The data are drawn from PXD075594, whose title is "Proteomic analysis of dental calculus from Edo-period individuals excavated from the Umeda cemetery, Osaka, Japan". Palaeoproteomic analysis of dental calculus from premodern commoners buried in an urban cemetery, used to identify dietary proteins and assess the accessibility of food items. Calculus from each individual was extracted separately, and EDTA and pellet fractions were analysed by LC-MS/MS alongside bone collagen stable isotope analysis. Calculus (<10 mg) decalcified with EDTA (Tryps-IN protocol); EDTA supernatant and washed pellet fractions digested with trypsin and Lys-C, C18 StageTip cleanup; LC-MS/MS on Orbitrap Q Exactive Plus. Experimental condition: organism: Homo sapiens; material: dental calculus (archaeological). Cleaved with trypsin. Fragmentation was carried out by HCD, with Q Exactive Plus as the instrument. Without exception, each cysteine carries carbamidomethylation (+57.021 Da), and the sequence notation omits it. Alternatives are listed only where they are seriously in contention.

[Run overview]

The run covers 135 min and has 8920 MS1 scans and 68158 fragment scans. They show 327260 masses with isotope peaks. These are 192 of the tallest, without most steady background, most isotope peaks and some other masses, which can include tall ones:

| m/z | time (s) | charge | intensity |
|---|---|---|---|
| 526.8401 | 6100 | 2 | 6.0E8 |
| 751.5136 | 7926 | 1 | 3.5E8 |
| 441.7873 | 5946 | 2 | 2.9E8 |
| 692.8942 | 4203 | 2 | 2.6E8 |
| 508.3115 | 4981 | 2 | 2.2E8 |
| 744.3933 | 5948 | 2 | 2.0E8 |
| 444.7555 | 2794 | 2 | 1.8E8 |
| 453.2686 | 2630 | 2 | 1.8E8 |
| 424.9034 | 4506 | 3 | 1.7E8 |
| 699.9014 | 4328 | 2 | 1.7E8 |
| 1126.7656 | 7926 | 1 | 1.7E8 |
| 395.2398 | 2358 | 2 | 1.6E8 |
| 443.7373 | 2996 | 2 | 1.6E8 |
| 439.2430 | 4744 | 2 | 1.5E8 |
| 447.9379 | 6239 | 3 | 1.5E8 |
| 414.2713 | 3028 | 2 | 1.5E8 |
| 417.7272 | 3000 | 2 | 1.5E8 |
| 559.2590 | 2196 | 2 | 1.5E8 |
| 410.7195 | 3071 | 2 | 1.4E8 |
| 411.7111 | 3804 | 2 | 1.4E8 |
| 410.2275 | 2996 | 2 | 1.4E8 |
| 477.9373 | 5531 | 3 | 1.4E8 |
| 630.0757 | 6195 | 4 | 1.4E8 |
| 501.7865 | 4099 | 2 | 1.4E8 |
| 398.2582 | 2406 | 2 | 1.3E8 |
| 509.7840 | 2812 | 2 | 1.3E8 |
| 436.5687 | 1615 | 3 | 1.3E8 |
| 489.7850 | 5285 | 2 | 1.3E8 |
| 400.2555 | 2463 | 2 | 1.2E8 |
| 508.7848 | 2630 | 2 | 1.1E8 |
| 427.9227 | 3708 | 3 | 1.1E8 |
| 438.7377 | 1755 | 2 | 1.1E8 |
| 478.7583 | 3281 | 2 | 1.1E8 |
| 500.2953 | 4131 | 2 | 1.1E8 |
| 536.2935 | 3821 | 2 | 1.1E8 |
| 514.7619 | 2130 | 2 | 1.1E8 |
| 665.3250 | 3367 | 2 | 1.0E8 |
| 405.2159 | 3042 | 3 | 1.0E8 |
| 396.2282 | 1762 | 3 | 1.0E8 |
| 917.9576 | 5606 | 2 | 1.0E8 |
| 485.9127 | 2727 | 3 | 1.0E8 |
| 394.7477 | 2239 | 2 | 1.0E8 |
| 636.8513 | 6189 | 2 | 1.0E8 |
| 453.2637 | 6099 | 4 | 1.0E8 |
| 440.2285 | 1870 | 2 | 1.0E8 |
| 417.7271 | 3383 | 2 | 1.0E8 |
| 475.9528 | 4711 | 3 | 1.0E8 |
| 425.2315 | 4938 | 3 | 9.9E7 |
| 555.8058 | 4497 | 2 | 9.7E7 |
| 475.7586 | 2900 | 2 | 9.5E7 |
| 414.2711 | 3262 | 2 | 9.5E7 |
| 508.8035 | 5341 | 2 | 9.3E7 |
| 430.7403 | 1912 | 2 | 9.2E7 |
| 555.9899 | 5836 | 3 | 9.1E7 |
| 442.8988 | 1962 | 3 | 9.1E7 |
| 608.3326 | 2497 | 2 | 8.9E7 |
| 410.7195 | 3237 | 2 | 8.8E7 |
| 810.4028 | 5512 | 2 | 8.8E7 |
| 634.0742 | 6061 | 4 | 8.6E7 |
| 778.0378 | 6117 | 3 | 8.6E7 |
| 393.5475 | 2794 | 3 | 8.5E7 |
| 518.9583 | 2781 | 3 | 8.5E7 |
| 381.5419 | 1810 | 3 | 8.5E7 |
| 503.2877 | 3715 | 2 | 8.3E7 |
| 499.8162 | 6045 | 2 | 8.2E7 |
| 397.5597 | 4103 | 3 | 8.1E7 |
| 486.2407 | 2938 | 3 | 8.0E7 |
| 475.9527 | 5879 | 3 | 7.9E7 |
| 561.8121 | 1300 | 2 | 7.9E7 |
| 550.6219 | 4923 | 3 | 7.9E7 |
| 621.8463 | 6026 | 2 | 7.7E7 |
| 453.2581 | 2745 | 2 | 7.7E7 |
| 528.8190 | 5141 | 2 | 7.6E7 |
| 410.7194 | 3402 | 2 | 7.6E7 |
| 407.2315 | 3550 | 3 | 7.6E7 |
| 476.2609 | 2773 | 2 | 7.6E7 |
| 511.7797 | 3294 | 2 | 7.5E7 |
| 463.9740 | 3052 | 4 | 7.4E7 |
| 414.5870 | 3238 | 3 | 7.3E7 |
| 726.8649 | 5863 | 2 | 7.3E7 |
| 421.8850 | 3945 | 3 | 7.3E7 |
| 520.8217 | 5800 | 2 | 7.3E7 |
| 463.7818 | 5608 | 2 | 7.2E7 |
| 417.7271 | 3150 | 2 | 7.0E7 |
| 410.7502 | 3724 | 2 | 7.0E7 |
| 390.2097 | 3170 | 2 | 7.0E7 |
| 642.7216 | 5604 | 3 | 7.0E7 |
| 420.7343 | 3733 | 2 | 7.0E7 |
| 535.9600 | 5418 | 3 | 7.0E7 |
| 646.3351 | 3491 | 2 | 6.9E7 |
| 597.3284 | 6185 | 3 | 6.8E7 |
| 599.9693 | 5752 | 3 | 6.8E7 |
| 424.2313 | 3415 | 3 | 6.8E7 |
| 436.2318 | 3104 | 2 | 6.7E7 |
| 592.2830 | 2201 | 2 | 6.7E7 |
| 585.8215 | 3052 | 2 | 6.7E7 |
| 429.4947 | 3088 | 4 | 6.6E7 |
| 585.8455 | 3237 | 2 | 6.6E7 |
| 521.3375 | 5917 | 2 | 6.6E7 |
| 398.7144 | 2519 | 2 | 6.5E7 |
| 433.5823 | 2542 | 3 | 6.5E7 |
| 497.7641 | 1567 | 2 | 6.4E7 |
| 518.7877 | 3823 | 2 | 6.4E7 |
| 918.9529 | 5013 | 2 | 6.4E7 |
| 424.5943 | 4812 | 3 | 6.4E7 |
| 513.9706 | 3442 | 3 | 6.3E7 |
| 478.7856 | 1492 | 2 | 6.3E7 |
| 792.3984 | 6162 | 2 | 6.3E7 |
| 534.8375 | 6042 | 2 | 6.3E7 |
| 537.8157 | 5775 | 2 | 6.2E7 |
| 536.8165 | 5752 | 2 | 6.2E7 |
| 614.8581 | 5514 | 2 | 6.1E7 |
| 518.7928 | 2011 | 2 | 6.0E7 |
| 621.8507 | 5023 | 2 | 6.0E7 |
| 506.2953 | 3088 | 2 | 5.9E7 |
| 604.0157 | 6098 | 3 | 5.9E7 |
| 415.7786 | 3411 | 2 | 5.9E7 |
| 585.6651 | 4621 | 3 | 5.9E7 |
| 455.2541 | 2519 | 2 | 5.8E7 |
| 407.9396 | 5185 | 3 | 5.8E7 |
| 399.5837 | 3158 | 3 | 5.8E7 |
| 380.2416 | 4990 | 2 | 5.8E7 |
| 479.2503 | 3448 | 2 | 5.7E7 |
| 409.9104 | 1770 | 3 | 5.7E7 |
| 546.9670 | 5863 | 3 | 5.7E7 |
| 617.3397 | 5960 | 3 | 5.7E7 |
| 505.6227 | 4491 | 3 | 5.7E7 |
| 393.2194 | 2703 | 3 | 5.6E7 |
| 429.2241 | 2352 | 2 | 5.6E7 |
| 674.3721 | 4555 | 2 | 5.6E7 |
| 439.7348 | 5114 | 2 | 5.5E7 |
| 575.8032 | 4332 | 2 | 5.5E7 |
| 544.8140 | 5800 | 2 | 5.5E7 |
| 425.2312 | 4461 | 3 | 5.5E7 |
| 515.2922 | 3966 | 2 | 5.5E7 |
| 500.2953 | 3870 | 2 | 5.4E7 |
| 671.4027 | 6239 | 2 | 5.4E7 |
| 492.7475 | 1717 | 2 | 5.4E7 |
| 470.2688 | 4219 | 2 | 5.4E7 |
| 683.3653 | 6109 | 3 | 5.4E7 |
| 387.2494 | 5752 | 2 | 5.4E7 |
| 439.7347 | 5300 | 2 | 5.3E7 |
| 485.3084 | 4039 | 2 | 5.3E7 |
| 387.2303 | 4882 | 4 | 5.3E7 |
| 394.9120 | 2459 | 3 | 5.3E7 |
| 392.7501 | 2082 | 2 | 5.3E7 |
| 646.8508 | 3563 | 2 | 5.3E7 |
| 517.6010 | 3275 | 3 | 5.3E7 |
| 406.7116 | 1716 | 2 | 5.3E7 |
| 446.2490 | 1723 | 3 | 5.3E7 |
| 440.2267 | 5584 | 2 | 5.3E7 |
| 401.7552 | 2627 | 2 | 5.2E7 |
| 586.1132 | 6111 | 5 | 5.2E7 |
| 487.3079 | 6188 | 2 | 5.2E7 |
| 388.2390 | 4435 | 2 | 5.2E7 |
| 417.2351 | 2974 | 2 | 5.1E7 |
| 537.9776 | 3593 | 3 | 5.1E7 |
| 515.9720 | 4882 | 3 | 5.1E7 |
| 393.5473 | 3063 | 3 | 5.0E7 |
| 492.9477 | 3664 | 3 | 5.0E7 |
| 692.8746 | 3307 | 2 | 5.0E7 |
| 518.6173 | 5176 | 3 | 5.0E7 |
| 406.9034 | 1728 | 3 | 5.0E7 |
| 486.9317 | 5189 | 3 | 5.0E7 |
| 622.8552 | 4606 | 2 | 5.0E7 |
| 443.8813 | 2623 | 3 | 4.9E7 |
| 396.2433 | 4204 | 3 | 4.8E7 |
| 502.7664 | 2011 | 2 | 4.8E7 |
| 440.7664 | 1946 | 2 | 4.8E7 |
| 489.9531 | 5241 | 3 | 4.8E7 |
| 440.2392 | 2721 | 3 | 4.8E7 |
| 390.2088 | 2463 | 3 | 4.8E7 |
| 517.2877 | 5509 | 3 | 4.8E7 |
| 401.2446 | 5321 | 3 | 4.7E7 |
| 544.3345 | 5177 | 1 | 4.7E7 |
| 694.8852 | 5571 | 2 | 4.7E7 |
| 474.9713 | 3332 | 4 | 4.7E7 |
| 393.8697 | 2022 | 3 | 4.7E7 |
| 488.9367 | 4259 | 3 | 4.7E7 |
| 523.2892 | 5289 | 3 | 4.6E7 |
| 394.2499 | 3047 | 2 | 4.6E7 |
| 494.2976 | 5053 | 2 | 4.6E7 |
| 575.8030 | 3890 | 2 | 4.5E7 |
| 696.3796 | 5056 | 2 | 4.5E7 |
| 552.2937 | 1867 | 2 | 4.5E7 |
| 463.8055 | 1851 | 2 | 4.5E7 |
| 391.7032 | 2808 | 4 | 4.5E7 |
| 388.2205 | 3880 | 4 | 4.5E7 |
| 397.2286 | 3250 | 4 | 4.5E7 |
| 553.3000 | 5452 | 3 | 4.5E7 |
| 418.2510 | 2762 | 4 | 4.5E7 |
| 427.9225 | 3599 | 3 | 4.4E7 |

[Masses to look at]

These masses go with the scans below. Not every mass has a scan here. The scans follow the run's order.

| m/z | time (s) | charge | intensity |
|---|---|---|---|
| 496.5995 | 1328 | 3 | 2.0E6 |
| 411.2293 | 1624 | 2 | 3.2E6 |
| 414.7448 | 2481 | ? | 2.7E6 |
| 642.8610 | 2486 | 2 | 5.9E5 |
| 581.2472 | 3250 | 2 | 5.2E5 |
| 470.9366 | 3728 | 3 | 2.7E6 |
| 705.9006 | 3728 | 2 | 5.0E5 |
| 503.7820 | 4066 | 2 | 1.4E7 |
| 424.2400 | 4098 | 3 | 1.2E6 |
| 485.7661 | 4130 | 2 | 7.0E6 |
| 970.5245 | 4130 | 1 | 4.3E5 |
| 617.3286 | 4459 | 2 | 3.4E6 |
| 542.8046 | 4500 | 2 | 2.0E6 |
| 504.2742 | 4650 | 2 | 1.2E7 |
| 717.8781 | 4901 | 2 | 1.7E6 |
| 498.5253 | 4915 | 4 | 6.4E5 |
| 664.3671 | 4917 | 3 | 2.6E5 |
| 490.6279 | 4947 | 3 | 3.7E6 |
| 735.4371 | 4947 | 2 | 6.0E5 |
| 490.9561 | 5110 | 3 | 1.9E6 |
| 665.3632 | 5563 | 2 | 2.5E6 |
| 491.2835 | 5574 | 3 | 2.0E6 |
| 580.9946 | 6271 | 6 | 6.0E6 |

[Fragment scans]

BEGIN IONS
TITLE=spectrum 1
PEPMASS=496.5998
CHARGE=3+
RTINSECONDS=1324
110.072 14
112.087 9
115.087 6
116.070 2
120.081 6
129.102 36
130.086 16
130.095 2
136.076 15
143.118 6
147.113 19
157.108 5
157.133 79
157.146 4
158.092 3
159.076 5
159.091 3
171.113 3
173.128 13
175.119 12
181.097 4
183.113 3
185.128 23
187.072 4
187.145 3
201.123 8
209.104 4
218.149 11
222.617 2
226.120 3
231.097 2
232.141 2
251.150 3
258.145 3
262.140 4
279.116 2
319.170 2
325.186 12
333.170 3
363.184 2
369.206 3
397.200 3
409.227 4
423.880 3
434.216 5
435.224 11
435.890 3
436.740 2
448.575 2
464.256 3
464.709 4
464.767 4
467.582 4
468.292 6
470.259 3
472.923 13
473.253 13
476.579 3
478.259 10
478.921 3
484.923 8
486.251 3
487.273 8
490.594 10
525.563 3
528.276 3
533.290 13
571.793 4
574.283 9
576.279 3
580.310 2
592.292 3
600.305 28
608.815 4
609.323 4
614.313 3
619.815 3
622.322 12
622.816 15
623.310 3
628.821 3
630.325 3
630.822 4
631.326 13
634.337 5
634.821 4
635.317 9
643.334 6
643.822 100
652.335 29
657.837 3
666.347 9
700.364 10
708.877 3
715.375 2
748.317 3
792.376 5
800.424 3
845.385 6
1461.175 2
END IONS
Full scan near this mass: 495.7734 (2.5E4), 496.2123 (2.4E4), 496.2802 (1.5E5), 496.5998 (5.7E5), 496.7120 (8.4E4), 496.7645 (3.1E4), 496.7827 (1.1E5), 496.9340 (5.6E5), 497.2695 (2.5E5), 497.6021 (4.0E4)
Interpretation: ALSGGQ[+0.9840]RQRVAMGR
ID confidence: probable
Could also be: none
Fragment assignments:
mz,ion
112.087,immonium R-NH3
143.118,internal VA-CO
157.108,y1-H2O
157.133,a2
158.092,y1-NH3
159.076,internal GQ[+0.9840]-CO
171.113,internal VA
173.128,internal LS-CO
175.119,y1
183.113,internal LS-H2O
185.128,b2
187.072,internal GQ[+0.9840]
201.123,internal LS
232.141,y2
258.145,internal LSG
363.184,y3
409.227,y7^2
434.216,y4
435.224,y12^3
472.923,y13^3
473.253,y13^3 M+1
478.259,b9^2
487.273,y8^2
490.594,precursor-H2O^3
533.290,y5
571.793,y10-NH3^2
580.310,y10^2
600.305,y11-NH3^2
608.815,y11^2
619.815,b12-H2O^2
628.821,b12^2
643.334,y12-H2O^2
643.822,y12-NH3^2
652.335,y12^2
700.364,y13-NH3^2
708.877,y13^2
800.424,y7-NH3

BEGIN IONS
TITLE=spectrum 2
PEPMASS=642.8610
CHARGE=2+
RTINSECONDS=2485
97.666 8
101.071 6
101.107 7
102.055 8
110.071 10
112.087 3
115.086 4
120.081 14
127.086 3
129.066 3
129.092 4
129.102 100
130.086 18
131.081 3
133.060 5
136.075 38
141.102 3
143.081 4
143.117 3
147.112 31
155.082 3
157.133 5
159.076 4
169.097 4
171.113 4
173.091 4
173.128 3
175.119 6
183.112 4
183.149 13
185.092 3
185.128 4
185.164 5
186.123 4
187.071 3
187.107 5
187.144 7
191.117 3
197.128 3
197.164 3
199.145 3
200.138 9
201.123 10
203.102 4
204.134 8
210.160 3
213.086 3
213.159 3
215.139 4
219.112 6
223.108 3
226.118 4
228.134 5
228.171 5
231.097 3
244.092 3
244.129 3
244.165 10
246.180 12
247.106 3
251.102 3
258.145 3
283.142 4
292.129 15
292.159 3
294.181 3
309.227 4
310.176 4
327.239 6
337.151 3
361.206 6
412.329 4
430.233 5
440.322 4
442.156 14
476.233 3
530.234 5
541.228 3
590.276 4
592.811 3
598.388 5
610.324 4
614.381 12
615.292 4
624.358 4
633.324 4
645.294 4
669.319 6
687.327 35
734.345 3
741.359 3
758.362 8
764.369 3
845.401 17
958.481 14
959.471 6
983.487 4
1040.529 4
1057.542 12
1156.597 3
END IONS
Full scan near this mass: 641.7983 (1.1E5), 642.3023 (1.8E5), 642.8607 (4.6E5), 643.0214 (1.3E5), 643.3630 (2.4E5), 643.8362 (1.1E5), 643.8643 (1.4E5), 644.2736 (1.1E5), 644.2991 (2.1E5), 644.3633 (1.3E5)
Interpretation: KVVISAPGGN[+0.9840]DVK
ID confidence: secure
Could also be: none
Fragment assignments:
mz,ion
101.107,a1
129.102,y1-H2O
130.086,y1-NH3
147.112,y1
210.160,b2-H2O
226.118,internal APG
228.171,b2
246.180,y2
309.227,b3-H2O
327.239,b3
361.206,y3
412.329,a4
440.322,b4
442.156,internal PGGN[+0.9840]D
476.233,y4
590.276,y6
598.388,b6
669.319,y7-H2O
687.327,y7
758.362,y8
845.401,y9
958.481,y10
1040.529,y11-NH3
1057.542,y11

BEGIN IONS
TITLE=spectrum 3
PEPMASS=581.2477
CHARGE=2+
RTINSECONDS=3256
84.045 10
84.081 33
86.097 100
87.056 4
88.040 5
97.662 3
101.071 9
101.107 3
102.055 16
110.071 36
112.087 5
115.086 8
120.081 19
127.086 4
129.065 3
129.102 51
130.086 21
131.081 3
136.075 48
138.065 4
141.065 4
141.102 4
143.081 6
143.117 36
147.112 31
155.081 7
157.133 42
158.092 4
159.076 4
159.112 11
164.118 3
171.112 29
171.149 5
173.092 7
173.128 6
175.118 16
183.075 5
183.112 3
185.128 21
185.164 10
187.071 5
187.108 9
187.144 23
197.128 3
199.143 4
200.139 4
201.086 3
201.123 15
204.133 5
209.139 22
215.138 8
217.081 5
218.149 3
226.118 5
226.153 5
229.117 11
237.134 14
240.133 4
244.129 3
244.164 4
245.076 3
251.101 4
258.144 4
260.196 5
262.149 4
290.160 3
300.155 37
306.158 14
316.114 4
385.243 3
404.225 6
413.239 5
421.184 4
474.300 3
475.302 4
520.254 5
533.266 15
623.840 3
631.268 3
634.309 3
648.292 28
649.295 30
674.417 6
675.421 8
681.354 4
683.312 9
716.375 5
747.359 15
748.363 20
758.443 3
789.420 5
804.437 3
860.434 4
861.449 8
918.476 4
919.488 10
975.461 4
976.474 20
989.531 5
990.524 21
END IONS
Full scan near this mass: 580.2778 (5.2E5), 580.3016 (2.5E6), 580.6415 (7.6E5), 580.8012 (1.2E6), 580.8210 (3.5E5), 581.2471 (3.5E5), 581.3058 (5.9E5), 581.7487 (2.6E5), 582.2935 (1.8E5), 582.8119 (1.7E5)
Interpretation: EADYYVDMR
ID confidence: probable
Could also be: none
Fragment assignments:
mz,ion
84.045,immonium E-H2O
88.040,immonium D
102.055,a1
112.087,immonium R-NH3
136.075,immonium Y
158.092,y1-NH3
173.092,a2
175.118,y1
183.075,b2-H2O
201.086,b2
306.158,y2
316.114,b3
421.184,y3
520.254,y4
683.312,y5

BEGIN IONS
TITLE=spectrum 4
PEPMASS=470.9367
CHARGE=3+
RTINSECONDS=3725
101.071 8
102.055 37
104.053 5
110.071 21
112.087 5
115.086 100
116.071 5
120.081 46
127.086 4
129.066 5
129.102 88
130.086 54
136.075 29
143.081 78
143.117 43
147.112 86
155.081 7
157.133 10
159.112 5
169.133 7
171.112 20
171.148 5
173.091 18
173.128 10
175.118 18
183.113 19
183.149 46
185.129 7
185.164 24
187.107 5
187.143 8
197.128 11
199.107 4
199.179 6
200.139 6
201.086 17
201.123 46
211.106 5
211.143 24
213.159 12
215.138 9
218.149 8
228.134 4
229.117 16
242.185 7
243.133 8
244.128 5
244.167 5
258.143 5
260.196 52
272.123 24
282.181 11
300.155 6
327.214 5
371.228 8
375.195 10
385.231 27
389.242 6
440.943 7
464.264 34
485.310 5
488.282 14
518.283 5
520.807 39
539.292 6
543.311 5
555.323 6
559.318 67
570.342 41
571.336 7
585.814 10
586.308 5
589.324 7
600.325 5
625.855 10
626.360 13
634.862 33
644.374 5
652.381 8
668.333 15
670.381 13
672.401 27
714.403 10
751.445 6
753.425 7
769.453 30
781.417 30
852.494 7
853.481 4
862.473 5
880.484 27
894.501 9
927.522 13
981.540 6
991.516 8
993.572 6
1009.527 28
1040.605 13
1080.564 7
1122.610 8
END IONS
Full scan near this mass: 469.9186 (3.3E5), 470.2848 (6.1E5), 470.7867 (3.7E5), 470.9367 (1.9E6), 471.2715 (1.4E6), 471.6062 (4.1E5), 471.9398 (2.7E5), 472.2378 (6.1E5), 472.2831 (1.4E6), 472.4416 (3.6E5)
Interpretation: AAEVLGRPVEELK
ID confidence: secure
Could also be: none
Fragment assignments:
mz,ion
102.055,immonium E
112.087,immonium R-NH3
115.086,a2
129.102,y1-H2O
130.086,y1-NH3
143.081,b2
147.112,y1
242.185,y2-H2O
244.128,a3
260.196,y2
272.123,b3
300.155,internal AEV
327.214,internal LGR
371.228,y3-H2O
389.242,y3
464.264,y8^2
518.283,y4
520.807,y9^2
570.342,y10^2
600.325,y5-NH3
625.855,y11-H2O^2
626.360,y11-H2O^2 M+1
634.862,y11^2
670.381,y12^2
714.403,y6
852.494,y7-H2O
853.481,y7-NH3
927.522,y8
1040.605,y9

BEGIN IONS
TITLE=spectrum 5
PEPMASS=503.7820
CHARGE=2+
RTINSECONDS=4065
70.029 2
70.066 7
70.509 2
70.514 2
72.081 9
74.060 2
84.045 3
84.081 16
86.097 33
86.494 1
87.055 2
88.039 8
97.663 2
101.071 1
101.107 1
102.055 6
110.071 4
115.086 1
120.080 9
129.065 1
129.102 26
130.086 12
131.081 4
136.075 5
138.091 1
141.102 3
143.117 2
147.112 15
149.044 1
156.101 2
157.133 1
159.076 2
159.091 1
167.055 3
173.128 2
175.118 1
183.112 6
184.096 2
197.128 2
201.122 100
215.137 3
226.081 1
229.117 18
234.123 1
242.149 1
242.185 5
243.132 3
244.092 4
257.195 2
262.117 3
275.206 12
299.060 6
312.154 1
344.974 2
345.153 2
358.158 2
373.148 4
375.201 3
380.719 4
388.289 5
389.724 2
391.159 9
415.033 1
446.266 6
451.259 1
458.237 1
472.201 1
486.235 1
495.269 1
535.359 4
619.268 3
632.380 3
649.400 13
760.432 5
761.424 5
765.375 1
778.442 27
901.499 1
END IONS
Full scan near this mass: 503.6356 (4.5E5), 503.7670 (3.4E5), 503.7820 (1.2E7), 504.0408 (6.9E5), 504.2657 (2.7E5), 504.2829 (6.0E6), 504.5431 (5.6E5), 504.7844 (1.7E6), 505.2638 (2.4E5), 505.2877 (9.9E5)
Interpretation: EVEFNIKK
ID confidence: uncertain
Could also be: none
Fragment assignments:
mz,ion
72.081,immonium V
84.045,immonium E-H2O
84.081,immonium K-NH3
86.097,immonium L/I
87.055,immonium N
101.107,immonium K
102.055,a1
120.080,immonium F
129.102,y1-H2O
130.086,y1-NH3
147.112,y1
201.122,a2
229.117,b2
234.123,internal FN-CO
242.185,internal IK
257.195,y2-H2O
262.117,internal FN
275.206,y2
358.158,b3
373.148,internal EFN-H2O
375.201,internal FNI
380.719,y6-H2O^2
388.289,y3
389.724,y6^2
391.159,internal EFN
495.269,precursor-NH3^2
619.268,b5
649.400,y5
760.432,y6-H2O
778.442,y6

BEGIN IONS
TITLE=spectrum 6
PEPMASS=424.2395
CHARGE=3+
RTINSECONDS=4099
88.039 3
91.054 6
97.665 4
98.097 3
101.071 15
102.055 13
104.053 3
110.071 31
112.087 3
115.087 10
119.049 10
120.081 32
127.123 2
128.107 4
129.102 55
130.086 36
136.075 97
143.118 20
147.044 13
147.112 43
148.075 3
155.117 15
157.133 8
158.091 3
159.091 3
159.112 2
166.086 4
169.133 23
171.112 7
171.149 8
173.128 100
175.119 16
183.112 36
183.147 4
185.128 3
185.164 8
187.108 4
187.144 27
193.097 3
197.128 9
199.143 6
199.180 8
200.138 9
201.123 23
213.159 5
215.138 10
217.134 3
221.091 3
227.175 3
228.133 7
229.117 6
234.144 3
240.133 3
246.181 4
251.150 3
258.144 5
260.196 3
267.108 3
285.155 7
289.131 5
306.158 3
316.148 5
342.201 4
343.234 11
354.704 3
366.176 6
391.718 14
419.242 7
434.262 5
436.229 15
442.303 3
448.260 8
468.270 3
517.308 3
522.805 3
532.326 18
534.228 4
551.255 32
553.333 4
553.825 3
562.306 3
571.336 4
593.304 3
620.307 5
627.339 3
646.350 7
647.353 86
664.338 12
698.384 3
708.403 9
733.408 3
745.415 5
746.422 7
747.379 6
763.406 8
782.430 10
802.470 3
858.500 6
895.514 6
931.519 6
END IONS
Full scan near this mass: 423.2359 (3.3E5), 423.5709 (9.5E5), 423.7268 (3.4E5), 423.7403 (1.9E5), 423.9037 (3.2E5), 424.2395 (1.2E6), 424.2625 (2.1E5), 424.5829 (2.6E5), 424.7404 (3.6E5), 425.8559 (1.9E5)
Interpretation: unidentified

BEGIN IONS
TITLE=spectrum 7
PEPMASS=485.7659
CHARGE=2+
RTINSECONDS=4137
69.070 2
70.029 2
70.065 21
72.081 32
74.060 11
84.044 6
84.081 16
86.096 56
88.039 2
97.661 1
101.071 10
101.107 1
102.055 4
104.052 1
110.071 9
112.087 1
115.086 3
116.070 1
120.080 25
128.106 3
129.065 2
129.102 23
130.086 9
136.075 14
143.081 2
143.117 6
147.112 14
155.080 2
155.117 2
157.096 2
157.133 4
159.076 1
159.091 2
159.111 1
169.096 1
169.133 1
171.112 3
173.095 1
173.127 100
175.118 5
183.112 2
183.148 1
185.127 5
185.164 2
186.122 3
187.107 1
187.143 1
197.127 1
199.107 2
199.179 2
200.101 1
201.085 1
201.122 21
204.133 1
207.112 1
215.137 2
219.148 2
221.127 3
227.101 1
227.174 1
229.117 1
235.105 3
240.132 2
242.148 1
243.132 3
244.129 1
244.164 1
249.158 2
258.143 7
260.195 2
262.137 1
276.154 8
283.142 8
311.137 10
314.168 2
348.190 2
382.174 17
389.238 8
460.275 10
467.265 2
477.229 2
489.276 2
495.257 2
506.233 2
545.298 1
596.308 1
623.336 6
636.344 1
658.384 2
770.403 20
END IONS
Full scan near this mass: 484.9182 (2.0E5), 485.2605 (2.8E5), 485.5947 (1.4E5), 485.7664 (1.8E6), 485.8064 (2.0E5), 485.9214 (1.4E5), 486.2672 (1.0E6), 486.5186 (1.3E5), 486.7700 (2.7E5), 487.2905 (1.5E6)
Interpretation: TVFYALEK
ID confidence: secure
Could also be: none
Fragment assignments:
mz,ion
72.081,immonium V
74.060,a1
84.044,immonium E-H2O
84.081,immonium K-NH3
86.096,immonium L/I
101.107,immonium K
102.055,immonium E
120.080,immonium F
129.102,y1-H2O
130.086,y1-NH3
136.075,immonium Y
147.112,y1
157.133,internal AL-CO
173.127,a2
183.112,b2-H2O
185.127,internal AL
201.122,b2
207.112,internal YA-CO
215.137,internal LE-CO
235.105,internal YA
243.132,internal LE
258.143,y2-H2O
276.154,y2
283.142,internal FY-CO
311.137,internal FY
314.168,internal ALE
348.190,b3
382.174,internal FYA
389.238,y3
460.275,y4
477.229,internal YALE
495.257,internal FYAL
623.336,y5
770.403,y6

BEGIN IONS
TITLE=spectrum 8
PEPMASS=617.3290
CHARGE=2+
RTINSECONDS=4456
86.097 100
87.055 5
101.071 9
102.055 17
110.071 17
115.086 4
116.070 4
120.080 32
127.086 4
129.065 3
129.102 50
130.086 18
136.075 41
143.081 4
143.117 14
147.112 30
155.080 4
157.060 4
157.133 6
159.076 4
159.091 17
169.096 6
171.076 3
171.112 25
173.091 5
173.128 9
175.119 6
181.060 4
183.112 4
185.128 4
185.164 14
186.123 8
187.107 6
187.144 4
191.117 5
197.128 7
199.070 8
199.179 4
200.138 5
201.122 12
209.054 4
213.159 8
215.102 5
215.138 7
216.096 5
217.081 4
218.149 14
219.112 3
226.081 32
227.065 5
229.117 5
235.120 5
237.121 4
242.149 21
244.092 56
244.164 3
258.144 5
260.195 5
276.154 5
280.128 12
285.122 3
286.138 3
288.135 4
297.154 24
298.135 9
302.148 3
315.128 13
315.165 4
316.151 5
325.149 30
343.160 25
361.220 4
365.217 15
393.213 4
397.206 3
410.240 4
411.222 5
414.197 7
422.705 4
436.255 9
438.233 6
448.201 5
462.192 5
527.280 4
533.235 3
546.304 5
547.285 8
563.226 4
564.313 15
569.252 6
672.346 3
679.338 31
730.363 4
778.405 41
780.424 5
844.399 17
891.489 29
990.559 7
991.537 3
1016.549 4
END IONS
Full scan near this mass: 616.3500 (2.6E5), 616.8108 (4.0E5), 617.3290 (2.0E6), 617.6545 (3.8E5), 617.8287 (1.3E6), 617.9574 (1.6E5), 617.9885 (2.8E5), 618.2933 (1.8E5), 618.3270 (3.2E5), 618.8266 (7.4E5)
Interpretation: ENVLVDQAFAK
ID confidence: secure
Could also be: none
Fragment assignments:
mz,ion
86.097,immonium L/I
87.055,immonium N
101.071,immonium Q
102.055,a1
120.080,immonium F
129.102,y1-H2O
130.086,y1-NH3
147.112,y1
185.164,internal VL-CO
187.107,internal VD-CO
191.117,internal AF-CO
200.138,y2-H2O
201.122,y2-NH3
213.159,internal VL
215.102,internal VD
216.096,a2
218.149,y2
219.112,internal AF
226.081,b2-H2O
227.065,b2-NH3
244.092,b2
315.128,internal DQA
315.165,a3
325.149,b3-H2O
343.160,b3
365.217,y3
414.197,internal VDQA
436.255,y4
438.233,b4-H2O
547.285,y5-NH3
564.313,y5
679.338,y6
778.405,y7
891.489,y8
990.559,y9

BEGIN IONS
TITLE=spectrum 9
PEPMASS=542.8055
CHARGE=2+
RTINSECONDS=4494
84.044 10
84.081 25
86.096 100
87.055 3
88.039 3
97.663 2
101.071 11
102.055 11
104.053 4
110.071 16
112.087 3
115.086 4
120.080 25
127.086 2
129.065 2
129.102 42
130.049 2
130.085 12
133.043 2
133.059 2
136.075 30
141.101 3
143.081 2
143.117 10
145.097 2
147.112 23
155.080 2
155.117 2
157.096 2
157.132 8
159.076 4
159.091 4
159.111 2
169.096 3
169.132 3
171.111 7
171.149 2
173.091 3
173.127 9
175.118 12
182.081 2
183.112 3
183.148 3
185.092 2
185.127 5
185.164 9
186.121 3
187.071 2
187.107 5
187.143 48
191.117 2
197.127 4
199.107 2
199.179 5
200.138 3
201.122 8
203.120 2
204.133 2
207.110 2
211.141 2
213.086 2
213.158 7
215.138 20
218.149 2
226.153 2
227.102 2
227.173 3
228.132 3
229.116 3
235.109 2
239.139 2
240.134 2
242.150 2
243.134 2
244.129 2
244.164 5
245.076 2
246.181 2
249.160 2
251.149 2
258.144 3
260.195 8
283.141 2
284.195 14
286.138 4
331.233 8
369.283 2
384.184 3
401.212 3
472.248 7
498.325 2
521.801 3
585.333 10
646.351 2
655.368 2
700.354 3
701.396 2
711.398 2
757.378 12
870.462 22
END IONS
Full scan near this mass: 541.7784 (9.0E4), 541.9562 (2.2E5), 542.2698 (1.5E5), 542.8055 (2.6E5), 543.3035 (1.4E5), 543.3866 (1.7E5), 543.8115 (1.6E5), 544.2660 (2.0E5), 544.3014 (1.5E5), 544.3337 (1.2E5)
Interpretation: TILGDIAPER
ID confidence: probable
Could also be: none
Fragment assignments:
mz,ion
84.044,immonium E-H2O
86.096,immonium L/I
88.039,immonium D
102.055,immonium E
112.087,immonium R-NH3
175.118,y1
187.143,a2
197.127,b2-H2O
215.138,b2
284.195,internal ILG
286.138,internal LGD
384.184,y3-NH3
401.212,y3
472.248,y4
585.333,y5
700.354,y6
757.378,y7
870.462,y8

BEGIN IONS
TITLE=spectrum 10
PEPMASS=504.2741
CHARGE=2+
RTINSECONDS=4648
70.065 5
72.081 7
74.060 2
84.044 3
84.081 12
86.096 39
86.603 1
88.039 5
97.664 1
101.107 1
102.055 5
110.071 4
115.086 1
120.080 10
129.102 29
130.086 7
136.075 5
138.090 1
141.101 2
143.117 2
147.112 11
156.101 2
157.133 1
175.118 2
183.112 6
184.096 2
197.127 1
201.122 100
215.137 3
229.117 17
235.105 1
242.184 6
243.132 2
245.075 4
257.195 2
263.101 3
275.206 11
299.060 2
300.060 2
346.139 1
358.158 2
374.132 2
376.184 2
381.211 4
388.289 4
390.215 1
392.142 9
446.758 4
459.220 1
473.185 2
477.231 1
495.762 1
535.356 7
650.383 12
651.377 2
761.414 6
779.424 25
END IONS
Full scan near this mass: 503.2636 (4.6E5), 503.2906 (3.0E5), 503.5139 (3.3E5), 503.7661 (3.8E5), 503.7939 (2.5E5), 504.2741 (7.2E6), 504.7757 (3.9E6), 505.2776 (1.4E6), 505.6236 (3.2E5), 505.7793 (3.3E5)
Interpretation: EVEFN[+0.9840]IKK
ID confidence: probable
Could also be: EVEN[+0.9840]FIKK [outside chance]
Fragment assignments (first sequence):
mz,ion
72.081,immonium V
84.044,immonium E-H2O
84.081,immonium K-NH3
86.096,immonium L/I
101.107,immonium K
102.055,a1
120.080,immonium F
129.102,y1-H2O
130.086,y1-NH3
147.112,y1
201.122,a2
229.117,b2
235.105,internal FN[+0.9840]-CO
242.184,internal IK
257.195,y2-H2O
263.101,internal FN[+0.9840]
275.206,y2
358.158,b3
374.132,internal EFN[+0.9840]-H2O
376.184,internal VEF
381.211,y6-H2O^2
388.289,y3
390.215,y6^2
392.142,internal EFN[+0.9840]
495.762,precursor-NH3^2
650.383,y5
761.414,y6-H2O
779.424,y6

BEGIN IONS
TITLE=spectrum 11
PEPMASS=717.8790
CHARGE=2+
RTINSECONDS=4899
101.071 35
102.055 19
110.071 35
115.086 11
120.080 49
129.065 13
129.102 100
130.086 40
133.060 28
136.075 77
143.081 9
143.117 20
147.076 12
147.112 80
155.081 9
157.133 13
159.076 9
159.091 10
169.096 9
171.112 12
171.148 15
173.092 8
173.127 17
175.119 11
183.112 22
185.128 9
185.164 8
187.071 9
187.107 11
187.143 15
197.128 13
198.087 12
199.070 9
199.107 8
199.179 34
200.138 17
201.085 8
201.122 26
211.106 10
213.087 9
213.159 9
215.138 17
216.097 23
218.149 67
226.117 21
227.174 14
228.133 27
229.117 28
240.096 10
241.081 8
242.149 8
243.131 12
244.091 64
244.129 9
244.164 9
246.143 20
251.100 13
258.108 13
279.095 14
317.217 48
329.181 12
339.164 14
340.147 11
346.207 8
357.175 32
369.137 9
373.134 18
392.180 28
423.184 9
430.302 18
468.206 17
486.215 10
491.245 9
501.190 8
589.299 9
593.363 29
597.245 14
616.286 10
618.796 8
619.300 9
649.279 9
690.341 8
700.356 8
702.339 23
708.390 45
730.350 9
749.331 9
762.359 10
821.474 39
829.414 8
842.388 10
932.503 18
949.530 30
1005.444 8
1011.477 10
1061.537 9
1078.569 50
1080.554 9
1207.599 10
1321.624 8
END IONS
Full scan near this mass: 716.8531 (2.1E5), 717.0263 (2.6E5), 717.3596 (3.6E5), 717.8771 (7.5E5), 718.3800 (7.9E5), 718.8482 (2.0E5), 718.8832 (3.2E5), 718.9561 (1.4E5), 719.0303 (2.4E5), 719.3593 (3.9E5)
Interpretation: LDQEQIDYIVAK
ID confidence: secure
Could also be: none
Fragment assignments:
mz,ion
101.071,immonium Q
102.055,immonium E
129.102,y1-H2O
130.086,y1-NH3
136.075,immonium Y
147.112,y1
200.138,y2-H2O
201.122,a2
211.106,b2-H2O
218.149,y2
229.117,b2
317.217,y3
329.181,a3
339.164,b3-H2O
340.147,b3-NH3
357.175,b3
373.134,internal DQE
392.180,internal IDY
430.302,y4
468.206,b4-H2O
486.215,b4
491.245,internal DYIV
501.190,internal DQEQ
593.363,y5
597.245,b5-NH3
708.390,y6
821.474,y7
842.388,b7
932.503,y8-NH3
949.530,y8
1005.444,b8
1061.537,y9-NH3
1078.569,y9

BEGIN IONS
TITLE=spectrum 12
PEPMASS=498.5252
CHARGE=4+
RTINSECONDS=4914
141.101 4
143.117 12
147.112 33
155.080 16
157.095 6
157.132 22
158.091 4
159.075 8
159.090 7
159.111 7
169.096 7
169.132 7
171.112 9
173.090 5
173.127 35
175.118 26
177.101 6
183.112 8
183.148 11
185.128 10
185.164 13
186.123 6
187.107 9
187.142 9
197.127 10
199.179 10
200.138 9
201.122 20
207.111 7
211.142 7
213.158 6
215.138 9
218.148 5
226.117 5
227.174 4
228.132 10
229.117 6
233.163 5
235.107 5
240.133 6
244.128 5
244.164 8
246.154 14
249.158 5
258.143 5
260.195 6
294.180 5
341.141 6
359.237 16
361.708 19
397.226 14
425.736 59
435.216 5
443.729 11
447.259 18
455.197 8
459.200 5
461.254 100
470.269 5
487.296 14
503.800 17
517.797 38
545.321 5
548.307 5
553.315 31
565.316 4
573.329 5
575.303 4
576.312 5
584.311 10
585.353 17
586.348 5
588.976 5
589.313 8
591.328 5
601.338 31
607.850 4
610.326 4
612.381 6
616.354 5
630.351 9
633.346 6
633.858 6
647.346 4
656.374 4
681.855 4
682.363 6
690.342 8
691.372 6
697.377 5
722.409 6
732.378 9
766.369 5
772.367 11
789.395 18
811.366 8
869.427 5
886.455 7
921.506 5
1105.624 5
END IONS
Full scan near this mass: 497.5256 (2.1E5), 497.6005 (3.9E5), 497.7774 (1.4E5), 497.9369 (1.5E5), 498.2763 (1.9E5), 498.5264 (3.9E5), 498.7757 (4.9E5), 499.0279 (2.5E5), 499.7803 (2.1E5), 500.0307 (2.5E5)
Interpretation: RIAIMHAGALAPGMNQLAR
ID confidence: secure
Could also be: none
Fragment assignments:
mz,ion
141.101,internal AP-CO
155.080,internal PG
157.132,internal IA-CO
158.091,y1-NH3
169.096,internal AP
175.118,y1
185.128,internal IA
226.117,internal APG
246.154,y2
359.237,y3
361.708,b6^2
397.226,b7^2
425.736,b8^2
435.216,y8-NH3^2
443.729,y8^2
461.254,b9^2
470.269,y4-NH3
487.296,y4
517.797,b10^2
553.315,b11^2
584.311,y5-NH3
585.353,b5
601.338,y5
630.351,b13^2
722.409,b6
732.378,y6
772.367,y7-NH3
789.395,y7
869.427,y8-NH3
886.455,y8
921.506,b9
1105.624,b11

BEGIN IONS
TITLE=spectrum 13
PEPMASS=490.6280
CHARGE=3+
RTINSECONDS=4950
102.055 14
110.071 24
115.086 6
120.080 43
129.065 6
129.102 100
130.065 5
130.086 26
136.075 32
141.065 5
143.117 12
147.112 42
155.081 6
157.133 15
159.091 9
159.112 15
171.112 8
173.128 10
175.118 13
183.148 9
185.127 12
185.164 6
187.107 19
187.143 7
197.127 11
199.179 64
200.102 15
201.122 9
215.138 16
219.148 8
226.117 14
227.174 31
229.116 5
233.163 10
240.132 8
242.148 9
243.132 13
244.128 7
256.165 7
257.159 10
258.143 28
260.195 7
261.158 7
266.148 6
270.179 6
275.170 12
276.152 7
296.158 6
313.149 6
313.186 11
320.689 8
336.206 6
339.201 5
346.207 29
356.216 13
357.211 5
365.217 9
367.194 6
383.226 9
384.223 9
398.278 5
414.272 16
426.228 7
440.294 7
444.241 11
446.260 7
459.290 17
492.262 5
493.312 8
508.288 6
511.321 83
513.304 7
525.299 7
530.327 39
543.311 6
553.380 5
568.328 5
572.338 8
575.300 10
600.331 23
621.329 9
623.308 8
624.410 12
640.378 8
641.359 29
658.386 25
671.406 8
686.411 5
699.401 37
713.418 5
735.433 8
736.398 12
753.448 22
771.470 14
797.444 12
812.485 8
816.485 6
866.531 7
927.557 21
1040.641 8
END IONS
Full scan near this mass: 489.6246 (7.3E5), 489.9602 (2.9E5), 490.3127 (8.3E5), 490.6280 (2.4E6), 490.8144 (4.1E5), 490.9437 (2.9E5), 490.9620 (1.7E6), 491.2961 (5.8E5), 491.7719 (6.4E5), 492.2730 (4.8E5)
Interpretation: VSDKLGVIQALAQK
ID confidence: secure
Could also be: none
Fragment assignments:
mz,ion
129.102,y1-H2O
130.086,y1-NH3
147.112,y1
159.112,a2
187.107,b2
256.165,internal ALA
257.159,y2-H2O
258.143,y2-NH3
270.179,internal LGV
275.170,y2
313.186,internal IQA
346.207,y3
357.211,internal DKL
384.223,internal QALA
444.241,internal SDKL
459.290,y4
513.304,y5-NH3
525.299,b5-H2O
530.327,y5
543.311,b5
572.338,a6
600.331,b6
641.359,y6-NH3
658.386,y6
671.406,a7
699.401,b7
735.433,precursor^2
771.470,y7
812.485,b8
927.557,y9
1040.641,y10

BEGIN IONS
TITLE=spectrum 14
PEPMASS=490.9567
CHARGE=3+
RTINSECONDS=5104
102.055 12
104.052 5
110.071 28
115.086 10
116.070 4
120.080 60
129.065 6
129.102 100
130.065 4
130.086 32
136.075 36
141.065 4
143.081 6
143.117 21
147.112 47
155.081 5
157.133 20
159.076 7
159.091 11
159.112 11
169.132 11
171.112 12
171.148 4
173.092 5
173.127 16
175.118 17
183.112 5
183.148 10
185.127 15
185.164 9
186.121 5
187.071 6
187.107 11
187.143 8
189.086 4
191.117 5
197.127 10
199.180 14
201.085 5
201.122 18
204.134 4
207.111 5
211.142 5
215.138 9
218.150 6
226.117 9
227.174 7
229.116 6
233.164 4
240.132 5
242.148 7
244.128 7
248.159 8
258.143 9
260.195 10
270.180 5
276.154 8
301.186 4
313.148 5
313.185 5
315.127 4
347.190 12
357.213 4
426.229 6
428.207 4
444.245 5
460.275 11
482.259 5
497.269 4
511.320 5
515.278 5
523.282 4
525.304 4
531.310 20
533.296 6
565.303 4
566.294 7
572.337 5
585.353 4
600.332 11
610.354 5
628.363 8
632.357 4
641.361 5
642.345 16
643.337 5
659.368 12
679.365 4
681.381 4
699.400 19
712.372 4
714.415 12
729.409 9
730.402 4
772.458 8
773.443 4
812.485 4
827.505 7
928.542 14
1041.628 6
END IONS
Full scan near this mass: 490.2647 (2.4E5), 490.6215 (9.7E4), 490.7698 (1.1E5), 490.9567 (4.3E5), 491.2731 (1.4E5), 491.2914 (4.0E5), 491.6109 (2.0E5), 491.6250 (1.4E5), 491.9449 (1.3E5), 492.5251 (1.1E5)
Against scan 13, this peptide measures about 0.99 Da heavier. Shared peaks include scan 13's b2, b6, b7, b8 and y1. Shifted by that mass: that scan's y2 to 276.154, y3 to 347.190, y4 to 460.275, y5 to 531.310, y6 to 659.368.
Interpretation: VSDKLGVIQALAQ[+0.9840]K
ID confidence: secure
Could also be: none
Fragment assignments:
mz,ion
129.102,y1-H2O
130.086,y1-NH3
147.112,y1
159.112,a2
187.107,b2
258.143,y2-H2O
270.180,internal LGV
276.154,y2
313.185,internal IQA
347.190,y3
357.213,internal DKL
444.245,internal SDKL
460.275,y4
525.304,b5-H2O
531.310,y5
572.337,a6
600.332,b6
642.345,y6-NH3
659.368,y6
699.400,b7
772.458,y7
812.485,b8
928.542,y9
1041.628,y10

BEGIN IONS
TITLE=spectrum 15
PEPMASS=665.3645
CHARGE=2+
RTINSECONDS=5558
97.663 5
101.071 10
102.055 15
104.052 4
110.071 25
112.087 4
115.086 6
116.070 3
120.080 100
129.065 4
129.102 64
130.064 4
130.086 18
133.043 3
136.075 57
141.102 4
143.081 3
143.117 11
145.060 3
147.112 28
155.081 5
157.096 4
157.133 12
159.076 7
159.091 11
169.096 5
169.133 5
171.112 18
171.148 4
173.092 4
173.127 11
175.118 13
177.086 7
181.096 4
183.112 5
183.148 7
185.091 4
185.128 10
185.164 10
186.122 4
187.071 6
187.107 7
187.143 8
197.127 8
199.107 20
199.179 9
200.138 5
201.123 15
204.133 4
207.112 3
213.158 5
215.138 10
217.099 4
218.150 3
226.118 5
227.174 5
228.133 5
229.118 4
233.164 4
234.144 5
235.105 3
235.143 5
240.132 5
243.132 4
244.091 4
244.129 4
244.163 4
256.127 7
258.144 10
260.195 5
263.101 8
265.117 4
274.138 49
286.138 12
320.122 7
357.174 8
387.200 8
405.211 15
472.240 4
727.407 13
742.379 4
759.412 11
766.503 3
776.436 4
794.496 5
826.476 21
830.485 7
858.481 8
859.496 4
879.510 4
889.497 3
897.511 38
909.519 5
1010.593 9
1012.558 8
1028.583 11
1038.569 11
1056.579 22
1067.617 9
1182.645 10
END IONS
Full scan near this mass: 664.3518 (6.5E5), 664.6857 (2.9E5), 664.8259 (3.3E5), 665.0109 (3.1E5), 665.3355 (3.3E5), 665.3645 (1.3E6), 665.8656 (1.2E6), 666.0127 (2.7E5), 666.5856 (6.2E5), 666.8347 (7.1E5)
Interpretation: FDGLAVRVPTPTG
ID confidence: secure
Could also be: none
Fragment assignments:
mz,ion
112.087,immonium R-NH3
120.080,immonium F
159.076,y2-H2O
177.086,y2
235.105,a2
256.127,y3-H2O
263.101,b2
274.138,y3
286.138,internal DGL
320.122,b3
357.174,y4-H2O
472.240,y5
727.407,y7
742.379,b7-NH3
759.412,b7
826.476,y8
830.485,a8
858.481,b8
897.511,y9
1010.593,y10
1028.583,a10
1038.569,b10-H2O
1056.579,b10
1067.617,y11
1182.645,y12

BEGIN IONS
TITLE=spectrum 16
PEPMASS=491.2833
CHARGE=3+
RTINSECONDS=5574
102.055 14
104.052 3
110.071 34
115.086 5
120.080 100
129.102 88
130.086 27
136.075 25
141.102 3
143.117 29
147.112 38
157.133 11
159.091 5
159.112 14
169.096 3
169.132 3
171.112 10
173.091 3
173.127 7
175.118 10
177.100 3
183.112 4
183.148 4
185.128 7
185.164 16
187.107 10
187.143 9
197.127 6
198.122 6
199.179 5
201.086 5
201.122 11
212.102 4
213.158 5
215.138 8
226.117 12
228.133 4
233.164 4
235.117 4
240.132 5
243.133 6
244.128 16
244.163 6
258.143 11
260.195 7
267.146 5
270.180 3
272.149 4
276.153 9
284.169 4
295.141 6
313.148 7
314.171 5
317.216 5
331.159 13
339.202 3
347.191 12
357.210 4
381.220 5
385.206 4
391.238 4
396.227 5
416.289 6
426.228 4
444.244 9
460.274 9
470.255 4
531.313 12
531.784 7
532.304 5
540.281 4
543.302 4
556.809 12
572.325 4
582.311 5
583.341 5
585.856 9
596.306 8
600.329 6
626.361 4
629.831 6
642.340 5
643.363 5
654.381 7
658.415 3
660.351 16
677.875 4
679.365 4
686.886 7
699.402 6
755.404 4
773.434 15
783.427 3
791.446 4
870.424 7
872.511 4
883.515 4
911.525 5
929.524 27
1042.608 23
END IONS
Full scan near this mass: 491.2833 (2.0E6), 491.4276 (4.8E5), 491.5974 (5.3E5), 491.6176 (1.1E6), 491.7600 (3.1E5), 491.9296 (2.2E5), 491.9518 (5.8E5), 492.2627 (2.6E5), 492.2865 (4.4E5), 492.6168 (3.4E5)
Against scan 14, this peptide measures about 0.98 Da heavier. The peaks in common include that scan's b2, b6, b7, y1, y2, y3, y4 and y5. Shifted by that mass: scan 14's y6 to 660.351, y7 to 773.434, y9 to 929.524, y10 to 1042.608.
Interpretation: VSDKLGVIQ[+0.9840]ALAQ[+0.9840]K
ID confidence: secure
Could also be: none
Fragment assignments:
mz,ion
129.102,y1-H2O
130.086,y1-NH3
147.112,y1
159.112,a2
169.096,b2-H2O
187.107,b2
258.143,y2-H2O
270.180,internal LGV
276.153,y2
313.148,internal SDK-H2O
314.171,internal IQ[+0.9840]A
331.159,internal SDK
347.191,y3
357.210,internal DKL
385.206,internal Q[+0.9840]ALA
444.244,internal SDKL
460.274,y4
531.313,y5
585.856,y11^2
600.329,b6
643.363,y12^2
660.351,y6
677.875,y13-H2O^2
686.886,y13^2
699.402,b7
773.434,y7
872.511,y8
929.524,y9
1042.608,y10

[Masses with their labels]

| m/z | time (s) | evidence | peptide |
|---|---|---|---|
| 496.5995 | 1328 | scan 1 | ALSGGQ[+0.9840]RQRVAMGR |
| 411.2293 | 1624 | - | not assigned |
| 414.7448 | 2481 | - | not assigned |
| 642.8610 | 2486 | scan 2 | KVVISAPGGN[+0.9840]DVK |
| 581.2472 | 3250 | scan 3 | EADYYVDMR |
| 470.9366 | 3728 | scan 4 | AAEVLGRPVEELK |
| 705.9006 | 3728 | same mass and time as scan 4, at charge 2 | AAEVLGRPVEELK |
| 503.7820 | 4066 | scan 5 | EVEFNIKK (only a guess) |
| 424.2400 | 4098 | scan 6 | not assigned |
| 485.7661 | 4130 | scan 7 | TVFYALEK |
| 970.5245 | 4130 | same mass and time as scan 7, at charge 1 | TVFYALEK |
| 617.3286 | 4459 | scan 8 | ENVLVDQAFAK |
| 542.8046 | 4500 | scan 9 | TILGDIAPER |
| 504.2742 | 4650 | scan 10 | EVEFN[+0.9840]IKK |
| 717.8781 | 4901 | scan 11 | LDQEQIDYIVAK |
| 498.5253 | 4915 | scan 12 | RIAIMHAGALAPGMNQLAR |
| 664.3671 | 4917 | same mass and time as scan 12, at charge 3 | RIAIMHAGALAPGMNQLAR |
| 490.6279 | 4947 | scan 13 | VSDKLGVIQALAQK |
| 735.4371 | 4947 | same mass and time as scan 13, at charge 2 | VSDKLGVIQALAQK |
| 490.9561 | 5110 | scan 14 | VSDKLGVIQALAQ[+0.9840]K |
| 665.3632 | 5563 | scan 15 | FDGLAVRVPTPTG |
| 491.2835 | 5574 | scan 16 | VSDKLGVIQ[+0.9840]ALAQ[+0.9840]K |
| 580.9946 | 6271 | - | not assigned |